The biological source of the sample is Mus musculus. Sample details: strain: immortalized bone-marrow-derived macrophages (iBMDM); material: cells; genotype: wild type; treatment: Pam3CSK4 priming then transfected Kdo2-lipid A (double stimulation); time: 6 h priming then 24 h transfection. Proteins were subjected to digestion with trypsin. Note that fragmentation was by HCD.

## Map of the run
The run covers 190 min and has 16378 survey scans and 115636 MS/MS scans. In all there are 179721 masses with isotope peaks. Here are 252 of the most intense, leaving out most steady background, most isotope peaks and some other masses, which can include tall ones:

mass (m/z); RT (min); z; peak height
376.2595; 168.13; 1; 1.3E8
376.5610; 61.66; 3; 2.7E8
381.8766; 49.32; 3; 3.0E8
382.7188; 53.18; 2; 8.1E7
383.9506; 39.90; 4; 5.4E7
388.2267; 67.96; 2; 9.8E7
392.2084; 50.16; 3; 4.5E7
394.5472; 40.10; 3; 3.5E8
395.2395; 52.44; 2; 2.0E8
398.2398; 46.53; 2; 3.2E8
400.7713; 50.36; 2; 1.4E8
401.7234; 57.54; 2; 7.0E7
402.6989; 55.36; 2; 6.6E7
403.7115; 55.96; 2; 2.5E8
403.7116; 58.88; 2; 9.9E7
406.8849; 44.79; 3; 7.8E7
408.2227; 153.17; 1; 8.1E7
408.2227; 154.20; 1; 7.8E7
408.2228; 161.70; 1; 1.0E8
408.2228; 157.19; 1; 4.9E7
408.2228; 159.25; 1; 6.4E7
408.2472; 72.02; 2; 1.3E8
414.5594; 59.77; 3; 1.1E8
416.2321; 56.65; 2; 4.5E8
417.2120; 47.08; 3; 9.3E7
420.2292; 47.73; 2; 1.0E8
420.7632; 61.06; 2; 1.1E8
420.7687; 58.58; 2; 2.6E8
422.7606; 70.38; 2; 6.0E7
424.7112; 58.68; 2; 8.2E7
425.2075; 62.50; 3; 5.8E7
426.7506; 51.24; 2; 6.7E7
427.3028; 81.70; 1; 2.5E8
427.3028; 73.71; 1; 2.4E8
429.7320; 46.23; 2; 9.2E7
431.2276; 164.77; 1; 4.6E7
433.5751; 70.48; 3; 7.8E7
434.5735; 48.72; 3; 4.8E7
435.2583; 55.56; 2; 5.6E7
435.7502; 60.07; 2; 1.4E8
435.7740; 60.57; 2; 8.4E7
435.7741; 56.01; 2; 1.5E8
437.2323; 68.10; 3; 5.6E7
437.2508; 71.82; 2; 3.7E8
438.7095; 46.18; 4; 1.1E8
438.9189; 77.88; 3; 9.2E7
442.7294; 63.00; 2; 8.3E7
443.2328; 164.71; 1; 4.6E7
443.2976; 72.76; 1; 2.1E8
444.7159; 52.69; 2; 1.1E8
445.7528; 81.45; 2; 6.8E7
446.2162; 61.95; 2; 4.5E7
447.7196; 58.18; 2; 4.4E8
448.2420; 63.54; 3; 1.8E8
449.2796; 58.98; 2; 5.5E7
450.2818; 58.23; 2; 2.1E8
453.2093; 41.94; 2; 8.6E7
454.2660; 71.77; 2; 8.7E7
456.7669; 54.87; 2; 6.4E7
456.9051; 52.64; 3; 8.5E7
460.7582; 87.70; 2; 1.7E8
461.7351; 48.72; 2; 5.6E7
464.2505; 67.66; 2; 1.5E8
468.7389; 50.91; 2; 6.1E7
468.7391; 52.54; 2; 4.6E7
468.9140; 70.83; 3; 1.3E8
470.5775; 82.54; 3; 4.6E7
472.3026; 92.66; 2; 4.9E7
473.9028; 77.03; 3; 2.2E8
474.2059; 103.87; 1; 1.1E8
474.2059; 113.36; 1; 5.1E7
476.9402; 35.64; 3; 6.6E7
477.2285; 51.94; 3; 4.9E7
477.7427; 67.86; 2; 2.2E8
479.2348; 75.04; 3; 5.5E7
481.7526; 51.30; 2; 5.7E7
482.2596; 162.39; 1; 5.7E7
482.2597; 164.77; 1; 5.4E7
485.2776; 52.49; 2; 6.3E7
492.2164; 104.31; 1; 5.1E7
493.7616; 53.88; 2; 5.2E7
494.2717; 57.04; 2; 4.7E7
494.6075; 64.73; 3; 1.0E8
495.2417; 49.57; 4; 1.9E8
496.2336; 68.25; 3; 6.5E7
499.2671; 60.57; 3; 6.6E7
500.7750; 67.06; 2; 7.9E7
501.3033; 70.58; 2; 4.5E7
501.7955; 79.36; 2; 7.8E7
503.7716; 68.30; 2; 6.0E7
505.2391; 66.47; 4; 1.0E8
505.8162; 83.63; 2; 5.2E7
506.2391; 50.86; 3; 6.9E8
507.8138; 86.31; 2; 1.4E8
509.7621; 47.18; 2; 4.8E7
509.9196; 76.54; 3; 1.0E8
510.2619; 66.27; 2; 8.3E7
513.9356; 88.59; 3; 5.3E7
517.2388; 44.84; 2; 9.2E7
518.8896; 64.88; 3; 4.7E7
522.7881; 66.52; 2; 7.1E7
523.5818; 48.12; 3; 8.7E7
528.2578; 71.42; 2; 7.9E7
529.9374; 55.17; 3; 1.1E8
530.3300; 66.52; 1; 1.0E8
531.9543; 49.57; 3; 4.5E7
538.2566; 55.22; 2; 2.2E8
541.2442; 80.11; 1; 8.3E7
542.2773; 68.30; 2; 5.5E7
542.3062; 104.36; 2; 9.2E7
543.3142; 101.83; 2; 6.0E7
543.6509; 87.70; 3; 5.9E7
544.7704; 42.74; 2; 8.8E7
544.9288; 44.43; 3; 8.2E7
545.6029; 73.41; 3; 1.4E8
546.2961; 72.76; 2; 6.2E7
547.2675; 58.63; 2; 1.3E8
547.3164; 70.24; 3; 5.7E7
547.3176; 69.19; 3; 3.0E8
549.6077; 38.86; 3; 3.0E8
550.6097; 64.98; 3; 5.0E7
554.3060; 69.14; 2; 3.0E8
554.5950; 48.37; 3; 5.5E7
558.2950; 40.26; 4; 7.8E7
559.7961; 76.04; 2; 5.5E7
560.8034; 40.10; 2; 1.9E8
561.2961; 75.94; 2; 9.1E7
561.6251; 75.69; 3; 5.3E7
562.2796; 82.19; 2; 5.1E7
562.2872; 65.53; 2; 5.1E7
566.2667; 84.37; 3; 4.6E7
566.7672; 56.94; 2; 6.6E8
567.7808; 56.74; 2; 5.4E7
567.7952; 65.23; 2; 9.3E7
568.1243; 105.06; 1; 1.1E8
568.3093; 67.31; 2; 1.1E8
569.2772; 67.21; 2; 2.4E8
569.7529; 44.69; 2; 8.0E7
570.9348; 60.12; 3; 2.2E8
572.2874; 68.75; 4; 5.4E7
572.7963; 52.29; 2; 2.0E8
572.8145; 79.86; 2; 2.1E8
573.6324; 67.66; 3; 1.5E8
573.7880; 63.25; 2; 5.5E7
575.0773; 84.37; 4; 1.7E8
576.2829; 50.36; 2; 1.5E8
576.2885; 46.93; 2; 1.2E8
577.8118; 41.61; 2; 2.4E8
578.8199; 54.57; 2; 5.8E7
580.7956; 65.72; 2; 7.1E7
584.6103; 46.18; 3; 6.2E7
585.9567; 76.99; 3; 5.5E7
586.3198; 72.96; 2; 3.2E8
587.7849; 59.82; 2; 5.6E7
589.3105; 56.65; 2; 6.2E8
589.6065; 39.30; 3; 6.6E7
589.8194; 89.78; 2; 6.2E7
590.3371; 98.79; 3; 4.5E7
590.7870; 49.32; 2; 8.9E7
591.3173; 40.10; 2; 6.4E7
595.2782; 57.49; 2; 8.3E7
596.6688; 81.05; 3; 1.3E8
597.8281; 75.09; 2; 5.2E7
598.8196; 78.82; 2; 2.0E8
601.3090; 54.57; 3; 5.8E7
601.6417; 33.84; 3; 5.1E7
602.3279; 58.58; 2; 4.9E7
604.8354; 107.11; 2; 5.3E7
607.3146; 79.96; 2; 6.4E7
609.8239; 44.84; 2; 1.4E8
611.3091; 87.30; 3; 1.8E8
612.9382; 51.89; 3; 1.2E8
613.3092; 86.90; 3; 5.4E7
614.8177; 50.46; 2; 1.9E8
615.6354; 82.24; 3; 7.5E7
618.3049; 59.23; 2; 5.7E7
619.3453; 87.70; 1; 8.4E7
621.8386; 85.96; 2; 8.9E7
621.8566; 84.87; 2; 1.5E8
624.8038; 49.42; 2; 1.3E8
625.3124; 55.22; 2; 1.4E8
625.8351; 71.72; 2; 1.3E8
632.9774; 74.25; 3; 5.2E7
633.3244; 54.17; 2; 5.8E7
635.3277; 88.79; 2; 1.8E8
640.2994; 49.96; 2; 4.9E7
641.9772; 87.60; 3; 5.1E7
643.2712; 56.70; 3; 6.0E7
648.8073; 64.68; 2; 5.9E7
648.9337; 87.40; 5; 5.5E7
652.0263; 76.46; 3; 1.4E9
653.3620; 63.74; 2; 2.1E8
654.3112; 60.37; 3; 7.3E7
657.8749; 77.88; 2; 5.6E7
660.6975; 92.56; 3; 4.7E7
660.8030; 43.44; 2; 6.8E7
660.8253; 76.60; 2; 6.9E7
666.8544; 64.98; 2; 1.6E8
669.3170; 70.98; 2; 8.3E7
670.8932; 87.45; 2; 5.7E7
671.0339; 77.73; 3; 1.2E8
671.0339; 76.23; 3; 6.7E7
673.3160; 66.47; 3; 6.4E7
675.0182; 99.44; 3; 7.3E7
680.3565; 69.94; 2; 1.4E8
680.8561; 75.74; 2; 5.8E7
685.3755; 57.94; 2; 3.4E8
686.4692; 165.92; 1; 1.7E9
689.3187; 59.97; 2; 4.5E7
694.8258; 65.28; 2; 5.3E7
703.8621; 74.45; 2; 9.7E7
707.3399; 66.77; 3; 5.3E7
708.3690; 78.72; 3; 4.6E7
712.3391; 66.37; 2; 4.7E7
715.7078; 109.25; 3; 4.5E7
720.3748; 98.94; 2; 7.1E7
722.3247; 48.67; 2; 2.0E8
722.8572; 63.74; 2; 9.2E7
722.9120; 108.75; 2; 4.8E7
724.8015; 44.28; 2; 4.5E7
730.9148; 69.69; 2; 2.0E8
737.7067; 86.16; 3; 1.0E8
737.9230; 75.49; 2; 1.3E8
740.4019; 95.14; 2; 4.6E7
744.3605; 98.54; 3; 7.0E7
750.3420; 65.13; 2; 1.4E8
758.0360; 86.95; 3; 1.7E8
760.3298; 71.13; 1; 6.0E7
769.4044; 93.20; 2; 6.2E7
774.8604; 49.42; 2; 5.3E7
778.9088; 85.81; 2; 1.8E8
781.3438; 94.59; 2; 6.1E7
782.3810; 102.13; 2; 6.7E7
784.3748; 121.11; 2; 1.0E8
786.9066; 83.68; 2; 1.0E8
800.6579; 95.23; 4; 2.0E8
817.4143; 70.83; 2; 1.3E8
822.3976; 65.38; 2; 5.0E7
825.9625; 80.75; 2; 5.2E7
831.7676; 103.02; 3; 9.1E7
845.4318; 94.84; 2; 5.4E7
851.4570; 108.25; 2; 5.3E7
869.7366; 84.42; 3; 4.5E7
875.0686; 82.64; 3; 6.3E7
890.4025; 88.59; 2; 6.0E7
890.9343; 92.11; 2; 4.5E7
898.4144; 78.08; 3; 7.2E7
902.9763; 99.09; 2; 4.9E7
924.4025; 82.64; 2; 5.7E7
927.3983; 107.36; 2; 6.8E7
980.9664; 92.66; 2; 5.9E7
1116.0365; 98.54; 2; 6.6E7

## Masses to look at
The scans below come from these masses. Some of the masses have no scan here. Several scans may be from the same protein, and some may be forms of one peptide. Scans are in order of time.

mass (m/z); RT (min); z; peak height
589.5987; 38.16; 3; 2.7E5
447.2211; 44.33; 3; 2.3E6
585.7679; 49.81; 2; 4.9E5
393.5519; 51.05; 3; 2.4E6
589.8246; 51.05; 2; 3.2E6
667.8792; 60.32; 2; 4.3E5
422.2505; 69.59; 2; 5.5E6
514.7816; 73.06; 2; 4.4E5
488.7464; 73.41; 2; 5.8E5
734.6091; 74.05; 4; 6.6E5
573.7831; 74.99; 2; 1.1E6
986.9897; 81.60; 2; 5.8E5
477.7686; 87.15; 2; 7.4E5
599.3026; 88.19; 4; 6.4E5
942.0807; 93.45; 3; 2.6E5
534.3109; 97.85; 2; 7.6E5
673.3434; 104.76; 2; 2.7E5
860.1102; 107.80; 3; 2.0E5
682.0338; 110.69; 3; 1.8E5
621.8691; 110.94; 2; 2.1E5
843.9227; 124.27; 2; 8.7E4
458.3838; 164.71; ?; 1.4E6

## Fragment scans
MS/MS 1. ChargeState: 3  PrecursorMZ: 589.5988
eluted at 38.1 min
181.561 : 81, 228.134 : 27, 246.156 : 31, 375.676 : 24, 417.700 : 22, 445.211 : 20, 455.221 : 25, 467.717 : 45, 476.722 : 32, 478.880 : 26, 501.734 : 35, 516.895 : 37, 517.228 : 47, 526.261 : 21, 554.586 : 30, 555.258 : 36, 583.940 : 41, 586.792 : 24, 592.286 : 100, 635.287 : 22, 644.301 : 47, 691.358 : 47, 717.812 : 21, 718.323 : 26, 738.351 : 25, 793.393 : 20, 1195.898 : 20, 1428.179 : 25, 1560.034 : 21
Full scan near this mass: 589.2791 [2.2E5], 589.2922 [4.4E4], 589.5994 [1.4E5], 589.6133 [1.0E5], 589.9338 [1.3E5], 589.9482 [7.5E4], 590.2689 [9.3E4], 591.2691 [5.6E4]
Marked peaks: nothing assigned
Best candidate: no reliable match

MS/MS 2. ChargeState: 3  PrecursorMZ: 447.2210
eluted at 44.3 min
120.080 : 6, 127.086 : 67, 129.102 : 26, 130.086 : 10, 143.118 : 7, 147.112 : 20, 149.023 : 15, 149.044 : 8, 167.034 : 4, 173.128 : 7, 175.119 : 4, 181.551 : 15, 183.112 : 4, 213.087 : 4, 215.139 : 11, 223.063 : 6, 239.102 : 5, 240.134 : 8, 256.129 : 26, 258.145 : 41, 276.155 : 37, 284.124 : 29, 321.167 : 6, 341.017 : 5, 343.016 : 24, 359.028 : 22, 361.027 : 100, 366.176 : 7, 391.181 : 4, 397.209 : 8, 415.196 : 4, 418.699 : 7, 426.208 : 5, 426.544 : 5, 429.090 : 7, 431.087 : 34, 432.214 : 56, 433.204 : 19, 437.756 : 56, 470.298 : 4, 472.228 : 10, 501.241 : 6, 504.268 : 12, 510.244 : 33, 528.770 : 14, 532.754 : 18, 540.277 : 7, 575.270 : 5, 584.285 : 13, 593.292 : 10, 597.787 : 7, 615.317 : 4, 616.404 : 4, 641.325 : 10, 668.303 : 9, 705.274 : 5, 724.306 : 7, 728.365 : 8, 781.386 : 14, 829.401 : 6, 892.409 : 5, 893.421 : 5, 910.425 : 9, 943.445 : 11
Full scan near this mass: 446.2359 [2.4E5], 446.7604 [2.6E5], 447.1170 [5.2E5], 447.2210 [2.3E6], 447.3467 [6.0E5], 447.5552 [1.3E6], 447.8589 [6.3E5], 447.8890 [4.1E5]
Marked peaks: 147.11 (y1+), 276.16 (y2+), 391.18 (y3+), 504.27 (y4+), 641.33 (y5+), 321.17 (y5++), 728.37 (y6+), 829.40 (y7+), 943.45 (y8+), 472.23 (y8++), 528.77 (y9++), 593.29 (y10++), 284.12 (b2+), 397.21 (b3+), 418.70 (b7++), 532.75 (b9++), 129.10 (y1-H2O+), 130.09 (y1-NH3+), 258.15 (y2-H2O+), 584.29 (y10-H2O++), 127.09 (a1+), 256.13 (a2+), 366.18 (internal HLD)
Best candidate: (cam)-PEINTSHLDEK
How sure: medium, 75%
Other possibilities: PE(cam)INTSHLDEK (very low, 10%); none of these (very low, 15%)
From: Isopentenyl-diphosphate Delta-isomerase 1 (Idi1, P58044)

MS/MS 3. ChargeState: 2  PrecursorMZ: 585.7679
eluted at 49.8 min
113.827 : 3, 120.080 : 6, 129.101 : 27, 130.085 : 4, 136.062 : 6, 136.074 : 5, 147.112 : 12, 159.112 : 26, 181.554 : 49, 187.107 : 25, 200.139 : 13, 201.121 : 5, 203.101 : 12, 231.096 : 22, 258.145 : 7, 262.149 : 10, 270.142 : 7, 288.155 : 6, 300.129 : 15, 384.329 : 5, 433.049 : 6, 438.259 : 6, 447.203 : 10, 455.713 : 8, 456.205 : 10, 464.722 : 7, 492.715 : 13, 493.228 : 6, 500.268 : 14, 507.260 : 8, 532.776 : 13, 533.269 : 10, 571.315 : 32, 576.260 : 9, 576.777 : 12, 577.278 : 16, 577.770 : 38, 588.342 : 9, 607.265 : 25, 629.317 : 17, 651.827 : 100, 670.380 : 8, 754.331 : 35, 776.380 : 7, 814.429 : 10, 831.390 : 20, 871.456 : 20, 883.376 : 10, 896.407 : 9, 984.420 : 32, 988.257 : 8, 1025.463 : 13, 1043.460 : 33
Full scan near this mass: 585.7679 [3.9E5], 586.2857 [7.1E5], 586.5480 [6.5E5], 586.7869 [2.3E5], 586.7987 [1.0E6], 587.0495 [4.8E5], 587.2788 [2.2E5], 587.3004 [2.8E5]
Marked peaks: 262.15 (y2+), 607.27 (y5+), 754.33 (y6+), 883.38 (y7+), 984.42 (y8+), 492.72 (y8++), 187.11 (b2+), 288.16 (b3+), 270.14 (b3-H2O+), 159.11 (a2+), 120.08 (Imm-F)
Best candidate: SVTEFSEESR
How sure: high, 99%
Other possibilities: none close
From: Serine/threonine-protein kinase RIO2 (Riok2, Q9CQS5)

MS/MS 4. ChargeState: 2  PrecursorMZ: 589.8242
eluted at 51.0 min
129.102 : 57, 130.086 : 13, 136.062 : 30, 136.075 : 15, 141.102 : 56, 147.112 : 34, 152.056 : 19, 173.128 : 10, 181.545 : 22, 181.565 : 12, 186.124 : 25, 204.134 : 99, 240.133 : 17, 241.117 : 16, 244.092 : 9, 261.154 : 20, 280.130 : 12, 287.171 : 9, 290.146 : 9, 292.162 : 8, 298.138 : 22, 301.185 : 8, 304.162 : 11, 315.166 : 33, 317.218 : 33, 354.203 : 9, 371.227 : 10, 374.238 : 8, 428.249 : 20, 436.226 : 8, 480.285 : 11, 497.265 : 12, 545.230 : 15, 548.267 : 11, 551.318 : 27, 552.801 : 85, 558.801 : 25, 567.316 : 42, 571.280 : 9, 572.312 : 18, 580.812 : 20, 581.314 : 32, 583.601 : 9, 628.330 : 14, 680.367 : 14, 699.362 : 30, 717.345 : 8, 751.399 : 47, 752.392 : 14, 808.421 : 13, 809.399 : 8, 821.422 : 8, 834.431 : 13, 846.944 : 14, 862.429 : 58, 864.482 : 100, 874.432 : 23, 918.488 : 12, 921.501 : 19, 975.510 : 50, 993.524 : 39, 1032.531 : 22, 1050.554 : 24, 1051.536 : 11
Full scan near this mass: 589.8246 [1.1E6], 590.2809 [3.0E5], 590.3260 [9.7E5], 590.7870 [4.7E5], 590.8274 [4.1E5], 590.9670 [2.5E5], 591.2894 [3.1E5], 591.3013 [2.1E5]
Marked peaks: 147.11 (y1+), 204.13 (y2+), 261.15 (y3+), 374.24 (y4+), 808.42 (y8+), 921.50 (y9+), 371.23 (b3+), 918.49 (b8+), 975.51 (b9+), 1032.53 (b10+), 129.10 (y1-H2O+), 130.09 (y1-NH3+), 186.12 (y2-H2O+), 240.13 (b2-H2O+), 241.12 (b2-NH3+), 354.20 (b3-NH3+), 580.81 (parent-H2O++), 581.31 (parent-NH3++), 136.08 (Imm-Y)
Best candidate: KEIAEAYLGGK
How sure: high, 99%
Other possibilities: none close
From: Heat shock-related 70 kDa protein 2 (Hspa2, P17156)

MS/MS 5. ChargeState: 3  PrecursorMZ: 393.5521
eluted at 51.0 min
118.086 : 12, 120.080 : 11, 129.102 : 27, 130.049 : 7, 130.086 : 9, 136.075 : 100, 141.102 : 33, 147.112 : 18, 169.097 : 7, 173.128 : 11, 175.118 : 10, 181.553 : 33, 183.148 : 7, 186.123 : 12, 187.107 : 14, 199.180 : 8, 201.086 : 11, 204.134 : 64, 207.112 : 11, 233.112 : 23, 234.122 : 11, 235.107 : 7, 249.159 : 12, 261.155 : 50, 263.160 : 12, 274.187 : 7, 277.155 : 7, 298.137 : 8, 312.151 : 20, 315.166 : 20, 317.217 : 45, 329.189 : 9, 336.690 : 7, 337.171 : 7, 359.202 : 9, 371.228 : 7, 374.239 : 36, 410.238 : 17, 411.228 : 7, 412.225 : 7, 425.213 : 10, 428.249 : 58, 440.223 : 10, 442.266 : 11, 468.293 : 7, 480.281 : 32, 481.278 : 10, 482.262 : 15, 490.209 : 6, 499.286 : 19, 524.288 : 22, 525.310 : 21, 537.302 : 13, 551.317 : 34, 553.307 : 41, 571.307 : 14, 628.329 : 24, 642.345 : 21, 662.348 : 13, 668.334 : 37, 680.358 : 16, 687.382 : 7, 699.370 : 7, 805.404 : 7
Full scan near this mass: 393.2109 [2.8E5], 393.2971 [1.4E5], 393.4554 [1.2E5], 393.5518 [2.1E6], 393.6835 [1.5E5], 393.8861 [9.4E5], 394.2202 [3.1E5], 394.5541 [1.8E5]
The same neutral mass as scan 4, in a different charge state and at about the same time. Recurring here: that scan's b3+, y1+, y2+, y3+ and y4+.
Marked peaks: 147.11 (y1+), 204.13 (y2+), 261.16 (y3+), 374.24 (y4+), 537.30 (y5+), 371.23 (b3+), 442.27 (b4+), 571.31 (b5+), 642.35 (b6+), 805.40 (b7+), 129.10 (y1-H2O+), 130.09 (y1-NH3+), 186.12 (y2-H2O+), 187.11 (y2-NH3+), 277.16 (b5-H2O++), 136.08 (Imm-Y)
Best candidate: KEIAEAYLGGK
How sure: high, 99%
Other possibilities: none close
From: Heat shock-related 70 kDa protein 2 (Hspa2, P17156)

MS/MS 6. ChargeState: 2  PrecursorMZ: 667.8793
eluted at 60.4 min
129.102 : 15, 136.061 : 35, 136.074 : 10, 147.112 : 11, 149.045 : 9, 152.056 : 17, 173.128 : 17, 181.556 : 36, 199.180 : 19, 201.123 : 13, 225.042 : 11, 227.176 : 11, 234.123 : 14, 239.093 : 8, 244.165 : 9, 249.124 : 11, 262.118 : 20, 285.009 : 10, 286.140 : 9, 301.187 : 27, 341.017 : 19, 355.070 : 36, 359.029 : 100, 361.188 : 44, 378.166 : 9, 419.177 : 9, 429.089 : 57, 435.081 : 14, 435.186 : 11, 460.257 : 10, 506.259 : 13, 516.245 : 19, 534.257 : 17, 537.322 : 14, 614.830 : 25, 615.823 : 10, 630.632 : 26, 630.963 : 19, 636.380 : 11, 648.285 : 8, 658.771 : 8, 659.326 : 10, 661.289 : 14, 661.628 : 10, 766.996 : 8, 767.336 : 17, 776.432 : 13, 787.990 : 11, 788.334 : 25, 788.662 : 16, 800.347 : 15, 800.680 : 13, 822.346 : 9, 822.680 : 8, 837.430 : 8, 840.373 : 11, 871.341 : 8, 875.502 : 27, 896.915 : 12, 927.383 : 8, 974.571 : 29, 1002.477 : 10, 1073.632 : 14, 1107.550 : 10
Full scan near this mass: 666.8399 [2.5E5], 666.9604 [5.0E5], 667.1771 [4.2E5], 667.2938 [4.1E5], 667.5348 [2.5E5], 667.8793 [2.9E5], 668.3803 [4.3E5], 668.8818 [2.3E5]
Marked peaks: 147.11 (y1+), 244.17 (y2+), 776.43 (y6+), 875.50 (y7+), 974.57 (y8+), 1073.63 (y9+), 537.32 (y9++), 262.12 (b2+), 361.19 (b3+), 460.26 (b4+), 129.10 (y1-H2O+), 234.12 (a2+)
Best candidate: NFVVVM(ox)VTK(cam)PK
How sure: medium, 65%
Other possibilities: none of these (very low, 35%)
From: UV excision repair protein RAD23 homolog B (Rad23b, P54728), if the peptide is right

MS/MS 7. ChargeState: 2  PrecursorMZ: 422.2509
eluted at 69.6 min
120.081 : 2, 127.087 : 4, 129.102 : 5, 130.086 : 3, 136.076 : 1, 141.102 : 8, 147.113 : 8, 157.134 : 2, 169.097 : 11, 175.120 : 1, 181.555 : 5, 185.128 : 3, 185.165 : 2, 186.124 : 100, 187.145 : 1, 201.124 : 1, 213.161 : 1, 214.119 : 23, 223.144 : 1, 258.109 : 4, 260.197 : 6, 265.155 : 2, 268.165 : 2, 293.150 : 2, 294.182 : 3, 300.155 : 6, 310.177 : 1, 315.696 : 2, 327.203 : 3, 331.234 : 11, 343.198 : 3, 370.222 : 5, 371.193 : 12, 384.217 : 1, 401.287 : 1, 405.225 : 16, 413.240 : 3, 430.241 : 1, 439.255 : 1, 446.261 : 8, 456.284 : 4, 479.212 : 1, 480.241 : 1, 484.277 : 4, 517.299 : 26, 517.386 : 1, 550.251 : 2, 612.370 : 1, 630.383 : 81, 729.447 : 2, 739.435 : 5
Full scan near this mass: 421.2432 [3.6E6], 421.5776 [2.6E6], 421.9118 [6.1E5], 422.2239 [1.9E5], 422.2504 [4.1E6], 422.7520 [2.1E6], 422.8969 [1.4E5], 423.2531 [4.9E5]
Marked peaks: 147.11 (y1+), 260.20 (y2+), 331.23 (y3+), 446.26 (y4+), 517.30 (y5+), 630.38 (y6+), 315.70 (y6++), 729.45 (y7+), 214.12 (b2+), 327.20 (b3+), 129.10 (y1-H2O+), 130.09 (y1-NH3+), 612.37 (y6-H2O+), 310.18 (b3-NH3+), 186.12 (a2+), 157.13 (internal LA-CO), 185.13 (internal LA), 185.17 (internal VL-CO), 213.16 (internal VL), 258.11 (internal ADA), 300.16 (internal LAD), 371.19 (internal LADA)
Best candidate: NVLADALK
How sure: high, 99%
Other possibilities: none close
From: Small ribosomal subunit protein uS8 (Rps15a, P62245)

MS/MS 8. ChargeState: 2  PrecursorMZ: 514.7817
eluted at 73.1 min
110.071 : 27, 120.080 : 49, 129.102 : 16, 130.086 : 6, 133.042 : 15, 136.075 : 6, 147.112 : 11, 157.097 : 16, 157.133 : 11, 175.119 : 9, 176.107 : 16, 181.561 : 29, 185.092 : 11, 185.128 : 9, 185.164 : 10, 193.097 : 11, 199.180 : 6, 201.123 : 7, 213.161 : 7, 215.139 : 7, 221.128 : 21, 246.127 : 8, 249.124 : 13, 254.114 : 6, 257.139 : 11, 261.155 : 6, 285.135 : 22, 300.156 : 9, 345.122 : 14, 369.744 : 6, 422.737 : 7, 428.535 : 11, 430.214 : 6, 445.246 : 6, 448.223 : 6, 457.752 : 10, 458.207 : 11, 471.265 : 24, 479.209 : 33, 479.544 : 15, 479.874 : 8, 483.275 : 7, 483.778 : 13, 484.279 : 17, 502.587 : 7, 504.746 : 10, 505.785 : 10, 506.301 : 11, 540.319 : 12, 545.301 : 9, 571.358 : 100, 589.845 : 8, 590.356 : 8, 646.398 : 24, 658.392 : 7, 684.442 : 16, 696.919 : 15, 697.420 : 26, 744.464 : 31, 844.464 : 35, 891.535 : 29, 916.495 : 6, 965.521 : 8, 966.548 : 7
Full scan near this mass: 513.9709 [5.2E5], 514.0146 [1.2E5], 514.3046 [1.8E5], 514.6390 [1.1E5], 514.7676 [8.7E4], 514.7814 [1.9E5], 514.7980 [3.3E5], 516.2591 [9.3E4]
Marked peaks: 175.12 (y1+), 571.36 (y5+), 684.44 (y6+), 844.46 (y7+), 422.74 (y7++), 471.27 (y8++), 185.09 (b2+), 345.12 (b3+), 458.21 (b4+), 157.10 (a2+), 430.21 (a4+), 505.79 (parent-H2O++), 133.04 (Imm-C(cam))
Best candidate: SPC(cam)LPVLSR
How sure: high, 98%
Other possibilities: none close
From: Importin subunit alpha-7 (Kpna6, O35345)

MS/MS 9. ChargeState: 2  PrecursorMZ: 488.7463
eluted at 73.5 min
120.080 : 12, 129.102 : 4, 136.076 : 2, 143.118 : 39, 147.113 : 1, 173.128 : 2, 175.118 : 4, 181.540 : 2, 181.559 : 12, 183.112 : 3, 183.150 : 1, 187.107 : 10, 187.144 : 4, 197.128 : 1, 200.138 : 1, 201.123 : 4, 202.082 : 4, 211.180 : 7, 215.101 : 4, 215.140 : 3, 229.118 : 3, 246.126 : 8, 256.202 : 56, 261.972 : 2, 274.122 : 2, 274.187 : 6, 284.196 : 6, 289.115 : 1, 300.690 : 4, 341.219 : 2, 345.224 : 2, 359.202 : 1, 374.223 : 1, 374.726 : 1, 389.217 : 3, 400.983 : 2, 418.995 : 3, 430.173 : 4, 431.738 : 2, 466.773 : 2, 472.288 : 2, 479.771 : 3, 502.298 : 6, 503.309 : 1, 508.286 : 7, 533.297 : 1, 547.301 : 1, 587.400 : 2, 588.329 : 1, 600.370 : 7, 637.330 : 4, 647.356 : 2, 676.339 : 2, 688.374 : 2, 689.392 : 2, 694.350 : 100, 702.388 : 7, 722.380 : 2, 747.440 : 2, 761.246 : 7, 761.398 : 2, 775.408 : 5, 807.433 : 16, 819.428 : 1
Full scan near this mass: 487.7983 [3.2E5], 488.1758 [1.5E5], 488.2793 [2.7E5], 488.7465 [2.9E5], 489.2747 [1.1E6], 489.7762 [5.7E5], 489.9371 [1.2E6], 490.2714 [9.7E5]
Marked peaks: 175.12 (y1+), 274.19 (y2+), 389.22 (y3+), 502.30 (y4+), 688.37 (y5+), 775.41 (y6+), 202.08 (b2+), 289.12 (b3+)
Best candidate: SNSWLDVR
How sure: medium, 80%
Other possibilities: none of these (very low, 20%)
From: Interleukin-1 receptor-associated kinase 3 (Irak3, Q8K4B2), if the peptide is right

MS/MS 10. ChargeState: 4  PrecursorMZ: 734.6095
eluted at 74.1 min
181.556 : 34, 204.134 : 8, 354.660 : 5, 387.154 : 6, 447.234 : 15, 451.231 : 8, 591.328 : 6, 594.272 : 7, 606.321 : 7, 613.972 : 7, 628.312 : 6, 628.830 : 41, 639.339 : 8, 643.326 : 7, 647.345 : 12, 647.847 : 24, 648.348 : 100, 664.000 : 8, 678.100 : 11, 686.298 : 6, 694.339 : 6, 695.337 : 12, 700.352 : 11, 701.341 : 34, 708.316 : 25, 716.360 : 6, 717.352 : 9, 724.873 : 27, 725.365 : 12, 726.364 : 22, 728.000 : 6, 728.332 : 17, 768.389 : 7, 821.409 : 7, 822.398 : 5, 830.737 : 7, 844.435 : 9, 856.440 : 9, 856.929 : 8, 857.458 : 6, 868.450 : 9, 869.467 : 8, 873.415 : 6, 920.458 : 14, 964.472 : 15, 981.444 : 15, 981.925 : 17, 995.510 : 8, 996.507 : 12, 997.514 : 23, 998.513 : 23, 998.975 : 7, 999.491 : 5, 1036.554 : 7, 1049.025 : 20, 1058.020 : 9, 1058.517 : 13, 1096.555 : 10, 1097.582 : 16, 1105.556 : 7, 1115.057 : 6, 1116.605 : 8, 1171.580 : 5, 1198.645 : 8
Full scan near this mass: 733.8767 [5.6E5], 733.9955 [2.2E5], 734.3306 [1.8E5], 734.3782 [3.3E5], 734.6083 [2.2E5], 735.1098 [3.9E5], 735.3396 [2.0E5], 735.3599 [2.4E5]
Marked peaks: 447.23 (y5+), 594.27 (y6+), 708.32 (y7+), 354.66 (y7++), 821.41 (y8+), 856.44 (b15++), 920.46 (b16++), 613.97 (b16+++), 1058.02 (b19++), 1171.58 (b21++), 998.51 (b18-H2O++), 998.98 (b18-NH3++), 1049.03 (b19-H2O++), 1105.56 (b20-H2O++), 1058.52 (b19++ iso1)
Best candidate: LTDFAAAHFRPNLEQQSSTINM(ox)TGGGR
How sure: low, 60%
Other possibilities: none of these (low, 40%)
From: Interleukin-1 receptor-associated kinase 3 (Irak3, Q8K4B2), if the peptide is right

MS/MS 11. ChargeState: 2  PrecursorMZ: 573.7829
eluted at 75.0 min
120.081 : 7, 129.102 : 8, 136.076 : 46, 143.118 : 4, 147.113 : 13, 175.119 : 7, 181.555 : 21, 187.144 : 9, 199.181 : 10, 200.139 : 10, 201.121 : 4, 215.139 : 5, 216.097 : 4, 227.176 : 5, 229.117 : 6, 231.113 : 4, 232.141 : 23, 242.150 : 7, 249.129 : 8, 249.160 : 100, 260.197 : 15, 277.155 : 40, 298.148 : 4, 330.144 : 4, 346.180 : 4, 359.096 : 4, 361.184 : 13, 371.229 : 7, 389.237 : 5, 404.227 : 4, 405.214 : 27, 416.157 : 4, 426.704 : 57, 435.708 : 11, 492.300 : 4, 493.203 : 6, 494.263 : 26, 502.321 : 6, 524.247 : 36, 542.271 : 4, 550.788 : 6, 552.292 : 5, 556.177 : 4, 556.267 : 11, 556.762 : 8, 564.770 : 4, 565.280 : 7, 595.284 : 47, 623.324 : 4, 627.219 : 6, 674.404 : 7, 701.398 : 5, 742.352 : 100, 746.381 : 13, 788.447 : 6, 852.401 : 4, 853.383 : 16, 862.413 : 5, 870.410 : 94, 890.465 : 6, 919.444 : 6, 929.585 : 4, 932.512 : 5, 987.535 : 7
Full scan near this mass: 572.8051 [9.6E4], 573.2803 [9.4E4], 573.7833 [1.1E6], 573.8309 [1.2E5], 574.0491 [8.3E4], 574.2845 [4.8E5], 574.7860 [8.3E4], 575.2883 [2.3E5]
Marked peaks: 175.12 (y1+), 232.14 (y2+), 361.18 (y3+), 524.25 (y4+), 595.28 (y5+), 298.15 (y5++), 742.35 (y6+), 870.41 (y7+), 435.71 (y7++), 277.16 (b2+), 405.21 (b3+), 623.32 (b5+), 852.40 (y7-H2O+), 853.38 (y7-NH3+), 426.70 (y7-H2O++), 249.16 (a2+), 242.15 (internal LQ), 120.08 (Imm-F), 136.08 (Imm-Y)
Best candidate: YLQFAYEGR
How sure: high, 99%
Other possibilities: none close
From: H-2 class I histocompatibility antigen, D-B alpha chain (H2-D1, P01899) (or a close relative)

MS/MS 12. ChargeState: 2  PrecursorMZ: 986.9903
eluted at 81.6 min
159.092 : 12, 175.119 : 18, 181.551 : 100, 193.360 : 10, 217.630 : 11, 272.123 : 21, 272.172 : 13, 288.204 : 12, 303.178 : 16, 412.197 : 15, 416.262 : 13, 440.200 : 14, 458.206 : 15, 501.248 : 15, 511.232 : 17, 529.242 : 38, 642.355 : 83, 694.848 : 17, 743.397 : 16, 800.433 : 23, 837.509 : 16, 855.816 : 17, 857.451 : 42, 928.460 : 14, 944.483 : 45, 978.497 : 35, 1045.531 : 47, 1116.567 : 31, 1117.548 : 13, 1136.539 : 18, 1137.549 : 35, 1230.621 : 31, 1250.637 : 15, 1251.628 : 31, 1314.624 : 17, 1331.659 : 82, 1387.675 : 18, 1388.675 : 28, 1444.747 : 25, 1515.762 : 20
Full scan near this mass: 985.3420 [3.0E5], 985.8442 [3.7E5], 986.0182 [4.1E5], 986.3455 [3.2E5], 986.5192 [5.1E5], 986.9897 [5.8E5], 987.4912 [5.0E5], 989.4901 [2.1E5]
Marked peaks: 175.12 (y1+), 288.20 (y2+), 416.26 (y3+), 642.36 (y5+), 800.43 (y7+), 857.45 (y8+), 944.48 (y9+), 1045.53 (y10+), 1116.57 (y11+), 1230.62 (y12+), 1331.66 (y13+), 1444.75 (y14+), 1515.76 (y15+), 272.12 (b3+), 458.21 (b4+), 529.24 (b5+), 928.46 (b9+), 1314.62 (y13-NH3+), 440.20 (b4-H2O+), 511.23 (b5-H2O+), 501.25 (a5+), 159.09 (Imm-W)
Best candidate: EAAWAITNATSGGTPEQIR
How sure: high, 99%
Other possibilities: none close
From: Importin subunit alpha-7 (Kpna6, O35345)

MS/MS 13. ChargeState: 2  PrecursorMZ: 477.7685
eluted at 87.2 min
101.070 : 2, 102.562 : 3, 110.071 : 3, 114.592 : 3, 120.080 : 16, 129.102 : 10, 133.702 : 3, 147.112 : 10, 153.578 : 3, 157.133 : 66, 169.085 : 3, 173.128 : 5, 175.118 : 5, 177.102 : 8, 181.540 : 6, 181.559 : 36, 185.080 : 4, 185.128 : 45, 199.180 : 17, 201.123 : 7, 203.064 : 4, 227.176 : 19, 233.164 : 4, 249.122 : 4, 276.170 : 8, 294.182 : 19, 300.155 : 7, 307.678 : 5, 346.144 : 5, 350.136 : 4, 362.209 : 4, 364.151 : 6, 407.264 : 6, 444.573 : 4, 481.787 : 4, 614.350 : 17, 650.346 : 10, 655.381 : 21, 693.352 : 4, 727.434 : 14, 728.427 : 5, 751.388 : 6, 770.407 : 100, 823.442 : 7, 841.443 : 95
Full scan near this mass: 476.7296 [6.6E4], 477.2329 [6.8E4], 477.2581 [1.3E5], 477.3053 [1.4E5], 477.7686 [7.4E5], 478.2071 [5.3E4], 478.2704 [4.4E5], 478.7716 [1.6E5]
Marked peaks: 147.11 (y1+), 294.18 (y2+), 407.26 (y3+), 655.38 (y5+), 770.41 (y6+), 841.44 (y7+), 185.13 (b2+), 300.16 (b3+), 129.10 (y1-H2O+), 276.17 (y2-H2O+), 157.13 (a2+), 249.12 (internal TF), 362.21 (internal TFL), 364.15 (internal DTF), 120.08 (Imm-F)
Best candidate: IADTFLFK
How sure: high, 99%
Other possibilities: none close
From: Isopentenyl-diphosphate Delta-isomerase 1 (Idi1, P58044)

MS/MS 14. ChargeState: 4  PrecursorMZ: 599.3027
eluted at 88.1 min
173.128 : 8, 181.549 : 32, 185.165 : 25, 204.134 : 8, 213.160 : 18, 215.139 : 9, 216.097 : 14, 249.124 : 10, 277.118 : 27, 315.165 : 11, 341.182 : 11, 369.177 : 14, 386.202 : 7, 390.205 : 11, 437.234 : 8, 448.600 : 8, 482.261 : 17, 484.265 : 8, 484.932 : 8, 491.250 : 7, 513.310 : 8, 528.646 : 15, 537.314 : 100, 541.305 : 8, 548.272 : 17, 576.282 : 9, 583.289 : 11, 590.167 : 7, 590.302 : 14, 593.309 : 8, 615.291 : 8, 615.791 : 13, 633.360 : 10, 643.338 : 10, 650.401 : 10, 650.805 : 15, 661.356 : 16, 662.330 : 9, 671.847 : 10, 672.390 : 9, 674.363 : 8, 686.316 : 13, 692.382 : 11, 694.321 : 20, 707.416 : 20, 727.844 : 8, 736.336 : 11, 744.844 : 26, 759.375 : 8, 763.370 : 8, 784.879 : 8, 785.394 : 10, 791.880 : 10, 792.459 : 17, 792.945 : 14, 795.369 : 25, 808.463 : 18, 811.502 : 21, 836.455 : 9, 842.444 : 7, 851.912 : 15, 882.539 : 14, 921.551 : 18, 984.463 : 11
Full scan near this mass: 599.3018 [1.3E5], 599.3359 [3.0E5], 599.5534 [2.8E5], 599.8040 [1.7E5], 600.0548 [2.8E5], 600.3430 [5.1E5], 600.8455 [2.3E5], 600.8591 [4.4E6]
Marked peaks: 615.29 (y10++), 650.81 (y11++), 694.32 (y12++), 744.84 (y13++), 795.37 (y14++), 851.91 (y15++), 593.31 (b5+), 692.38 (b6+), 583.29 (y10-CH4SO++), 736.34 (y13-NH3++), 763.37 (y14-CH4SO++), 576.28 (b5-NH3+), 674.36 (b6-H2O+)
Best candidate: QFGFIVLTTSAGIM(ox)DHEEARR
How sure: fairly high, 90%
Other possibilities: none close
From: Small ribosomal subunit protein uS8 (Rps15a, P62245)

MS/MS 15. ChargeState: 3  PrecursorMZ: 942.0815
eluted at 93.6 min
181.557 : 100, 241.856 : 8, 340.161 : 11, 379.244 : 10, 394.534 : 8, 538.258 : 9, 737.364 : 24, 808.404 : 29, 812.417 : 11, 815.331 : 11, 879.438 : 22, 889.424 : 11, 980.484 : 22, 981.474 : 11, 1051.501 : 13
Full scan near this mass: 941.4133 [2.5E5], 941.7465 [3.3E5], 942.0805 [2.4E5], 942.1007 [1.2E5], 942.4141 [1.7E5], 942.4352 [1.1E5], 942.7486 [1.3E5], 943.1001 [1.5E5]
Marked peaks: nothing assigned
Best candidate: unidentified

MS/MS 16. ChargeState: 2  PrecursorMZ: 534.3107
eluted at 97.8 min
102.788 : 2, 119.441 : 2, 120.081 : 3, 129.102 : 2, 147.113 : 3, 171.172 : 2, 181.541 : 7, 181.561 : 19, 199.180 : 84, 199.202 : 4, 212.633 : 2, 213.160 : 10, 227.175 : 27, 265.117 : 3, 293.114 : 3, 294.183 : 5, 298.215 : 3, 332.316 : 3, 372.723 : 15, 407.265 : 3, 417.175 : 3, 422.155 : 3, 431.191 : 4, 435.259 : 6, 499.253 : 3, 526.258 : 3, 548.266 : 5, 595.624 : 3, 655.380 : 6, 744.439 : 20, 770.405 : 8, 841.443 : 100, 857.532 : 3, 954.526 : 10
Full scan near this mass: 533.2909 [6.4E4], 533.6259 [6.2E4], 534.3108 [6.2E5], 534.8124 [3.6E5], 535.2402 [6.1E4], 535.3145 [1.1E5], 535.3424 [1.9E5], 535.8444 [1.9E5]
Compared with scan 13, this peptide measures about 113.08 Da heavier. The peaks in common include scan 13's y1+, y2+, y3+, y5+, y6+ and y7+. Shifted by that mass: that scan's b2+ to 298.22 (b3+ here).
Marked peaks: 147.11 (y1+), 294.18 (y2+), 407.27 (y3+), 655.38 (y5+), 770.41 (y6+), 841.44 (y7+), 954.53 (y8+), 227.18 (b2+), 298.22 (b3+), 129.10 (y1-H2O+), 199.18 (a2+), 120.08 (Imm-F)
Best candidate: IIADTFLFK
How sure: high, 99%
Other possibilities: none close
From: Isopentenyl-diphosphate Delta-isomerase 1 (Idi1, P58044)

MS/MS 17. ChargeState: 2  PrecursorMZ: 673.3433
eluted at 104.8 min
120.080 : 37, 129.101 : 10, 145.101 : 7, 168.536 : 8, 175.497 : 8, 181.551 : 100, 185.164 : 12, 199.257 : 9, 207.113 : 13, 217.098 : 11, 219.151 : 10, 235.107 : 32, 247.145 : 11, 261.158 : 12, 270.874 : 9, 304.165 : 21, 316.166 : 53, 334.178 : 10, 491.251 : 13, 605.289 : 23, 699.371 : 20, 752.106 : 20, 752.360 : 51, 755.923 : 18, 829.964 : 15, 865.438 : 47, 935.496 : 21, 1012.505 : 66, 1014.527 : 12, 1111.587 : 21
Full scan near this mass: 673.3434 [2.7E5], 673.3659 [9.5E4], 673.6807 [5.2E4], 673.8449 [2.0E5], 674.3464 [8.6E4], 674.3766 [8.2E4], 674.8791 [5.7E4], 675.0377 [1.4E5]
Marked peaks: 261.16 (y2+), 491.25 (y4+), 605.29 (y5+), 752.36 (y6+), 865.44 (y7+), 1012.51 (y8+), 1111.59 (y9+), 235.11 (b2+), 334.18 (b3+), 129.10 (y1-H2O+), 217.10 (b2-H2O+), 316.17 (b3-H2O+), 207.11 (a2+), 219.15 (internal VF-CO), 247.15 (internal VF), 120.08 (Imm-F)
Best candidate: FSVFLFNTENK
How sure: high, 99%
Other possibilities: none close
From: Isopentenyl-diphosphate Delta-isomerase 1 (Idi1, P58044)

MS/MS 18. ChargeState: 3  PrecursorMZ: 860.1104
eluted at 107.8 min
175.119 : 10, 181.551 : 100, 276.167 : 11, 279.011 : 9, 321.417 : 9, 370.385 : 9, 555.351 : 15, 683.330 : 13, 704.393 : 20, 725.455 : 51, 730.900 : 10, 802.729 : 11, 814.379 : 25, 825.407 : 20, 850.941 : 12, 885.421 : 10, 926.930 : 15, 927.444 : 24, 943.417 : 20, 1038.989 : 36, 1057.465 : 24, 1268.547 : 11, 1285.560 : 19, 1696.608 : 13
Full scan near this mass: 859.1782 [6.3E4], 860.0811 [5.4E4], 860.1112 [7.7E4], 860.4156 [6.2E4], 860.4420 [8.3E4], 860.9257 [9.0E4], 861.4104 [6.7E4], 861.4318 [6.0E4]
Marked peaks: 175.12 (y1+), 276.17 (y2+), 814.38 (y6+), 943.42 (y7+), 1057.47 (y8+), 1285.56 (y10+), 926.93 (y15++), 555.35 (b5+), 725.46 (b7+), 704.39 (b13++), 1268.55 (y10-NH3+)
Best candidate: LKAELGIPLEEVDLNEM(ox)DYLTR selected as M+1
How sure: fairly high, 90%
Other possibilities: none close
From: Isopentenyl-diphosphate Delta-isomerase 1 (Idi1, P58044)

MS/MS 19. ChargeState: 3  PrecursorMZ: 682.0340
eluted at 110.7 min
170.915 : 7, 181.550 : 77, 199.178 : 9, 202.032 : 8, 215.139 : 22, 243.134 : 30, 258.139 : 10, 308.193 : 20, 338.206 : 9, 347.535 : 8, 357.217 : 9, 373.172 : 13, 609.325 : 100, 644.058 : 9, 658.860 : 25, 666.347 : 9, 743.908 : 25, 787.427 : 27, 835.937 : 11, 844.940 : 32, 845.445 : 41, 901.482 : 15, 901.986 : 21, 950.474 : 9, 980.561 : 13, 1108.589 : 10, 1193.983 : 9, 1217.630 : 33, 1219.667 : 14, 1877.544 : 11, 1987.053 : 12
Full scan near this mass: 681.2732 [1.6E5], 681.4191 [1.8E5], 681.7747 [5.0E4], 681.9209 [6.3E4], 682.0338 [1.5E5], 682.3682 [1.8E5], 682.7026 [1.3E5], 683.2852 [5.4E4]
Marked peaks: 666.35 (y5+), 950.47 (y7+), 1217.63 (y10+), 609.33 (y10++), 658.86 (y11++), 743.91 (y13++), 787.43 (y14++), 844.94 (y15++), 901.48 (y16++), 243.13 (b2+), 835.94 (y15-H2O++), 338.21 (b3-H2O+), 215.14 (a2+), 373.17 (internal LDSG), 845.45 (y15++ iso1), 901.99 (y16++ iso1)
Best candidate: ELLDSGLVPGLHFYTLNR
How sure: fairly high, 90%
Other possibilities: none close
From: Methylenetetrahydrofolate reductase (NADPH) (Mthfr, Q9WU20)

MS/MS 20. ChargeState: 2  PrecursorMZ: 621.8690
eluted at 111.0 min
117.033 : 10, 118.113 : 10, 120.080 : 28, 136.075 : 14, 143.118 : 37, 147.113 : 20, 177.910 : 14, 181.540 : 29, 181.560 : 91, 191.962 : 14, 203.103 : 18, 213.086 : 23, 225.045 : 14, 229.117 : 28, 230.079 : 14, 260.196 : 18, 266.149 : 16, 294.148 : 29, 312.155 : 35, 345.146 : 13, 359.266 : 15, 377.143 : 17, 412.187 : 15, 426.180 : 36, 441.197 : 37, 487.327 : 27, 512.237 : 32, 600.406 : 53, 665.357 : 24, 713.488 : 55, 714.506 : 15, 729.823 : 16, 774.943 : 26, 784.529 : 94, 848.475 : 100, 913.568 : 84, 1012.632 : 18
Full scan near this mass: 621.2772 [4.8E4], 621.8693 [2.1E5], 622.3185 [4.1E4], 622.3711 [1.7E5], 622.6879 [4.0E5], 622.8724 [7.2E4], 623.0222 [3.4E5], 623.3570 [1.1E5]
Marked peaks: 147.11 (y1+), 260.20 (y2+), 359.27 (y3+), 487.33 (y4+), 600.41 (y5+), 713.49 (y6+), 784.53 (y7+), 913.57 (y8+), 1012.63 (y9+), 213.09 (b2-H2O+), 312.16 (b3-H2O+), 441.20 (b4-H2O+), 512.24 (b5-H2O+), 203.10 (a2+), 229.12 (internal VE)
Best candidate: ETVEALLQVLK
How sure: high, 99%
Other possibilities: none close
From: Methylenetetrahydrofolate reductase (NADPH) (Mthfr, Q9WU20)

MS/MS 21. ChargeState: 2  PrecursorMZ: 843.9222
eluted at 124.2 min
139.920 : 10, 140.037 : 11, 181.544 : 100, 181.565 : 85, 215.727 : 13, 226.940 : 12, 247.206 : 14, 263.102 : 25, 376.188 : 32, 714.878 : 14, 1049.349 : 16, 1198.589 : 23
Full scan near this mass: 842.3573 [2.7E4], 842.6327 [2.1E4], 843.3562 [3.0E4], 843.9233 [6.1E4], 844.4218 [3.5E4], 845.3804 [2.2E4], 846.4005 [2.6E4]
Marked peaks: 1198.59 (y10+), 263.10 (b2+), 376.19 (b3+)
Best candidate: DFLIGEGEIFEVYR
How sure: low, 60%
Other possibilities: none of these (low, 40%)
From: Interleukin-1 receptor-associated kinase 3 (Irak3, Q8K4B2), if the peptide is right

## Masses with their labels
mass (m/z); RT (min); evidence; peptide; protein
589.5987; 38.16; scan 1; unknown; -
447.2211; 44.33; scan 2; (cam)-PEINTSHLDEK (site uncertain); Idi1
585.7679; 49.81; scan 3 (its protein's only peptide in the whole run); SVTEFSEESR; Riok2 (rests on one peptide)
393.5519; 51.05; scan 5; KEIAEAYLGGK; Hspa2
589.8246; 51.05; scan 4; KEIAEAYLGGK; Hspa2
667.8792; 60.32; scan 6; NFVVVM(ox)VTK(cam)PK (uncertain); Rad23b, if the peptide is right
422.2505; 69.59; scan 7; NVLADALK; Rps15a
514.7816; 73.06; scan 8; SPC(cam)LPVLSR; Kpna6
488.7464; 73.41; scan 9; SNSWLDVR (uncertain); Irak3, if the peptide is right
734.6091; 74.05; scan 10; LTDFAAAHFRPNLEQQSSTINM(ox)TGGGR (uncertain); Irak3, if the peptide is right
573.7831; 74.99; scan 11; YLQFAYEGR; H2-D1 (or a close relative)
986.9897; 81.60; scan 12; EAAWAITNATSGGTPEQIR; Kpna6
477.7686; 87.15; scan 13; IADTFLFK; Idi1
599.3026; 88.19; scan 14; QFGFIVLTTSAGIM(ox)DHEEARR; Rps15a
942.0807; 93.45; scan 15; unknown; -
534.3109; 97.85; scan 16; IIADTFLFK; Idi1
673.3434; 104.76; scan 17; FSVFLFNTENK; Idi1
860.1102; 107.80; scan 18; LKAELGIPLEEVDLNEM(ox)DYLTR selected as M+1; Idi1
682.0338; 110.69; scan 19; ELLDSGLVPGLHFYTLNR; Mthfr
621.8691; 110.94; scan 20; ETVEALLQVLK; Mthfr
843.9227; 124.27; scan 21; DFLIGEGEIFEVYR (uncertain); Irak3, if the peptide is right
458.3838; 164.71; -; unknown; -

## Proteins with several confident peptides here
- Scans 2, 13, 16, 17 and 18: 5 peptides of Isopentenyl-diphosphate Delta-isomerase 1 (Idi1, P58044). These scans cover residues 2-12, 54-64, 112-133 and 199-207 of its 227 residues.
- Scans 7 and 14: 2 peptides of Small ribosomal subunit protein uS8 (Rps15a, P62245). These scans cover residues 5-12 and 98-118 of its 130 residues.
- Scans 8 and 12: 2 peptides of Importin subunit alpha-7 (Kpna6, O35345). These scans cover residues 251-259 and 397-415 of its 536 residues.
- Scans 19 and 20: 2 peptides of Methylenetetrahydrofolate reductase (NADPH) (Mthfr, Q9WU20). These scans cover residues 307-324 and 519-529 of its 654 residues.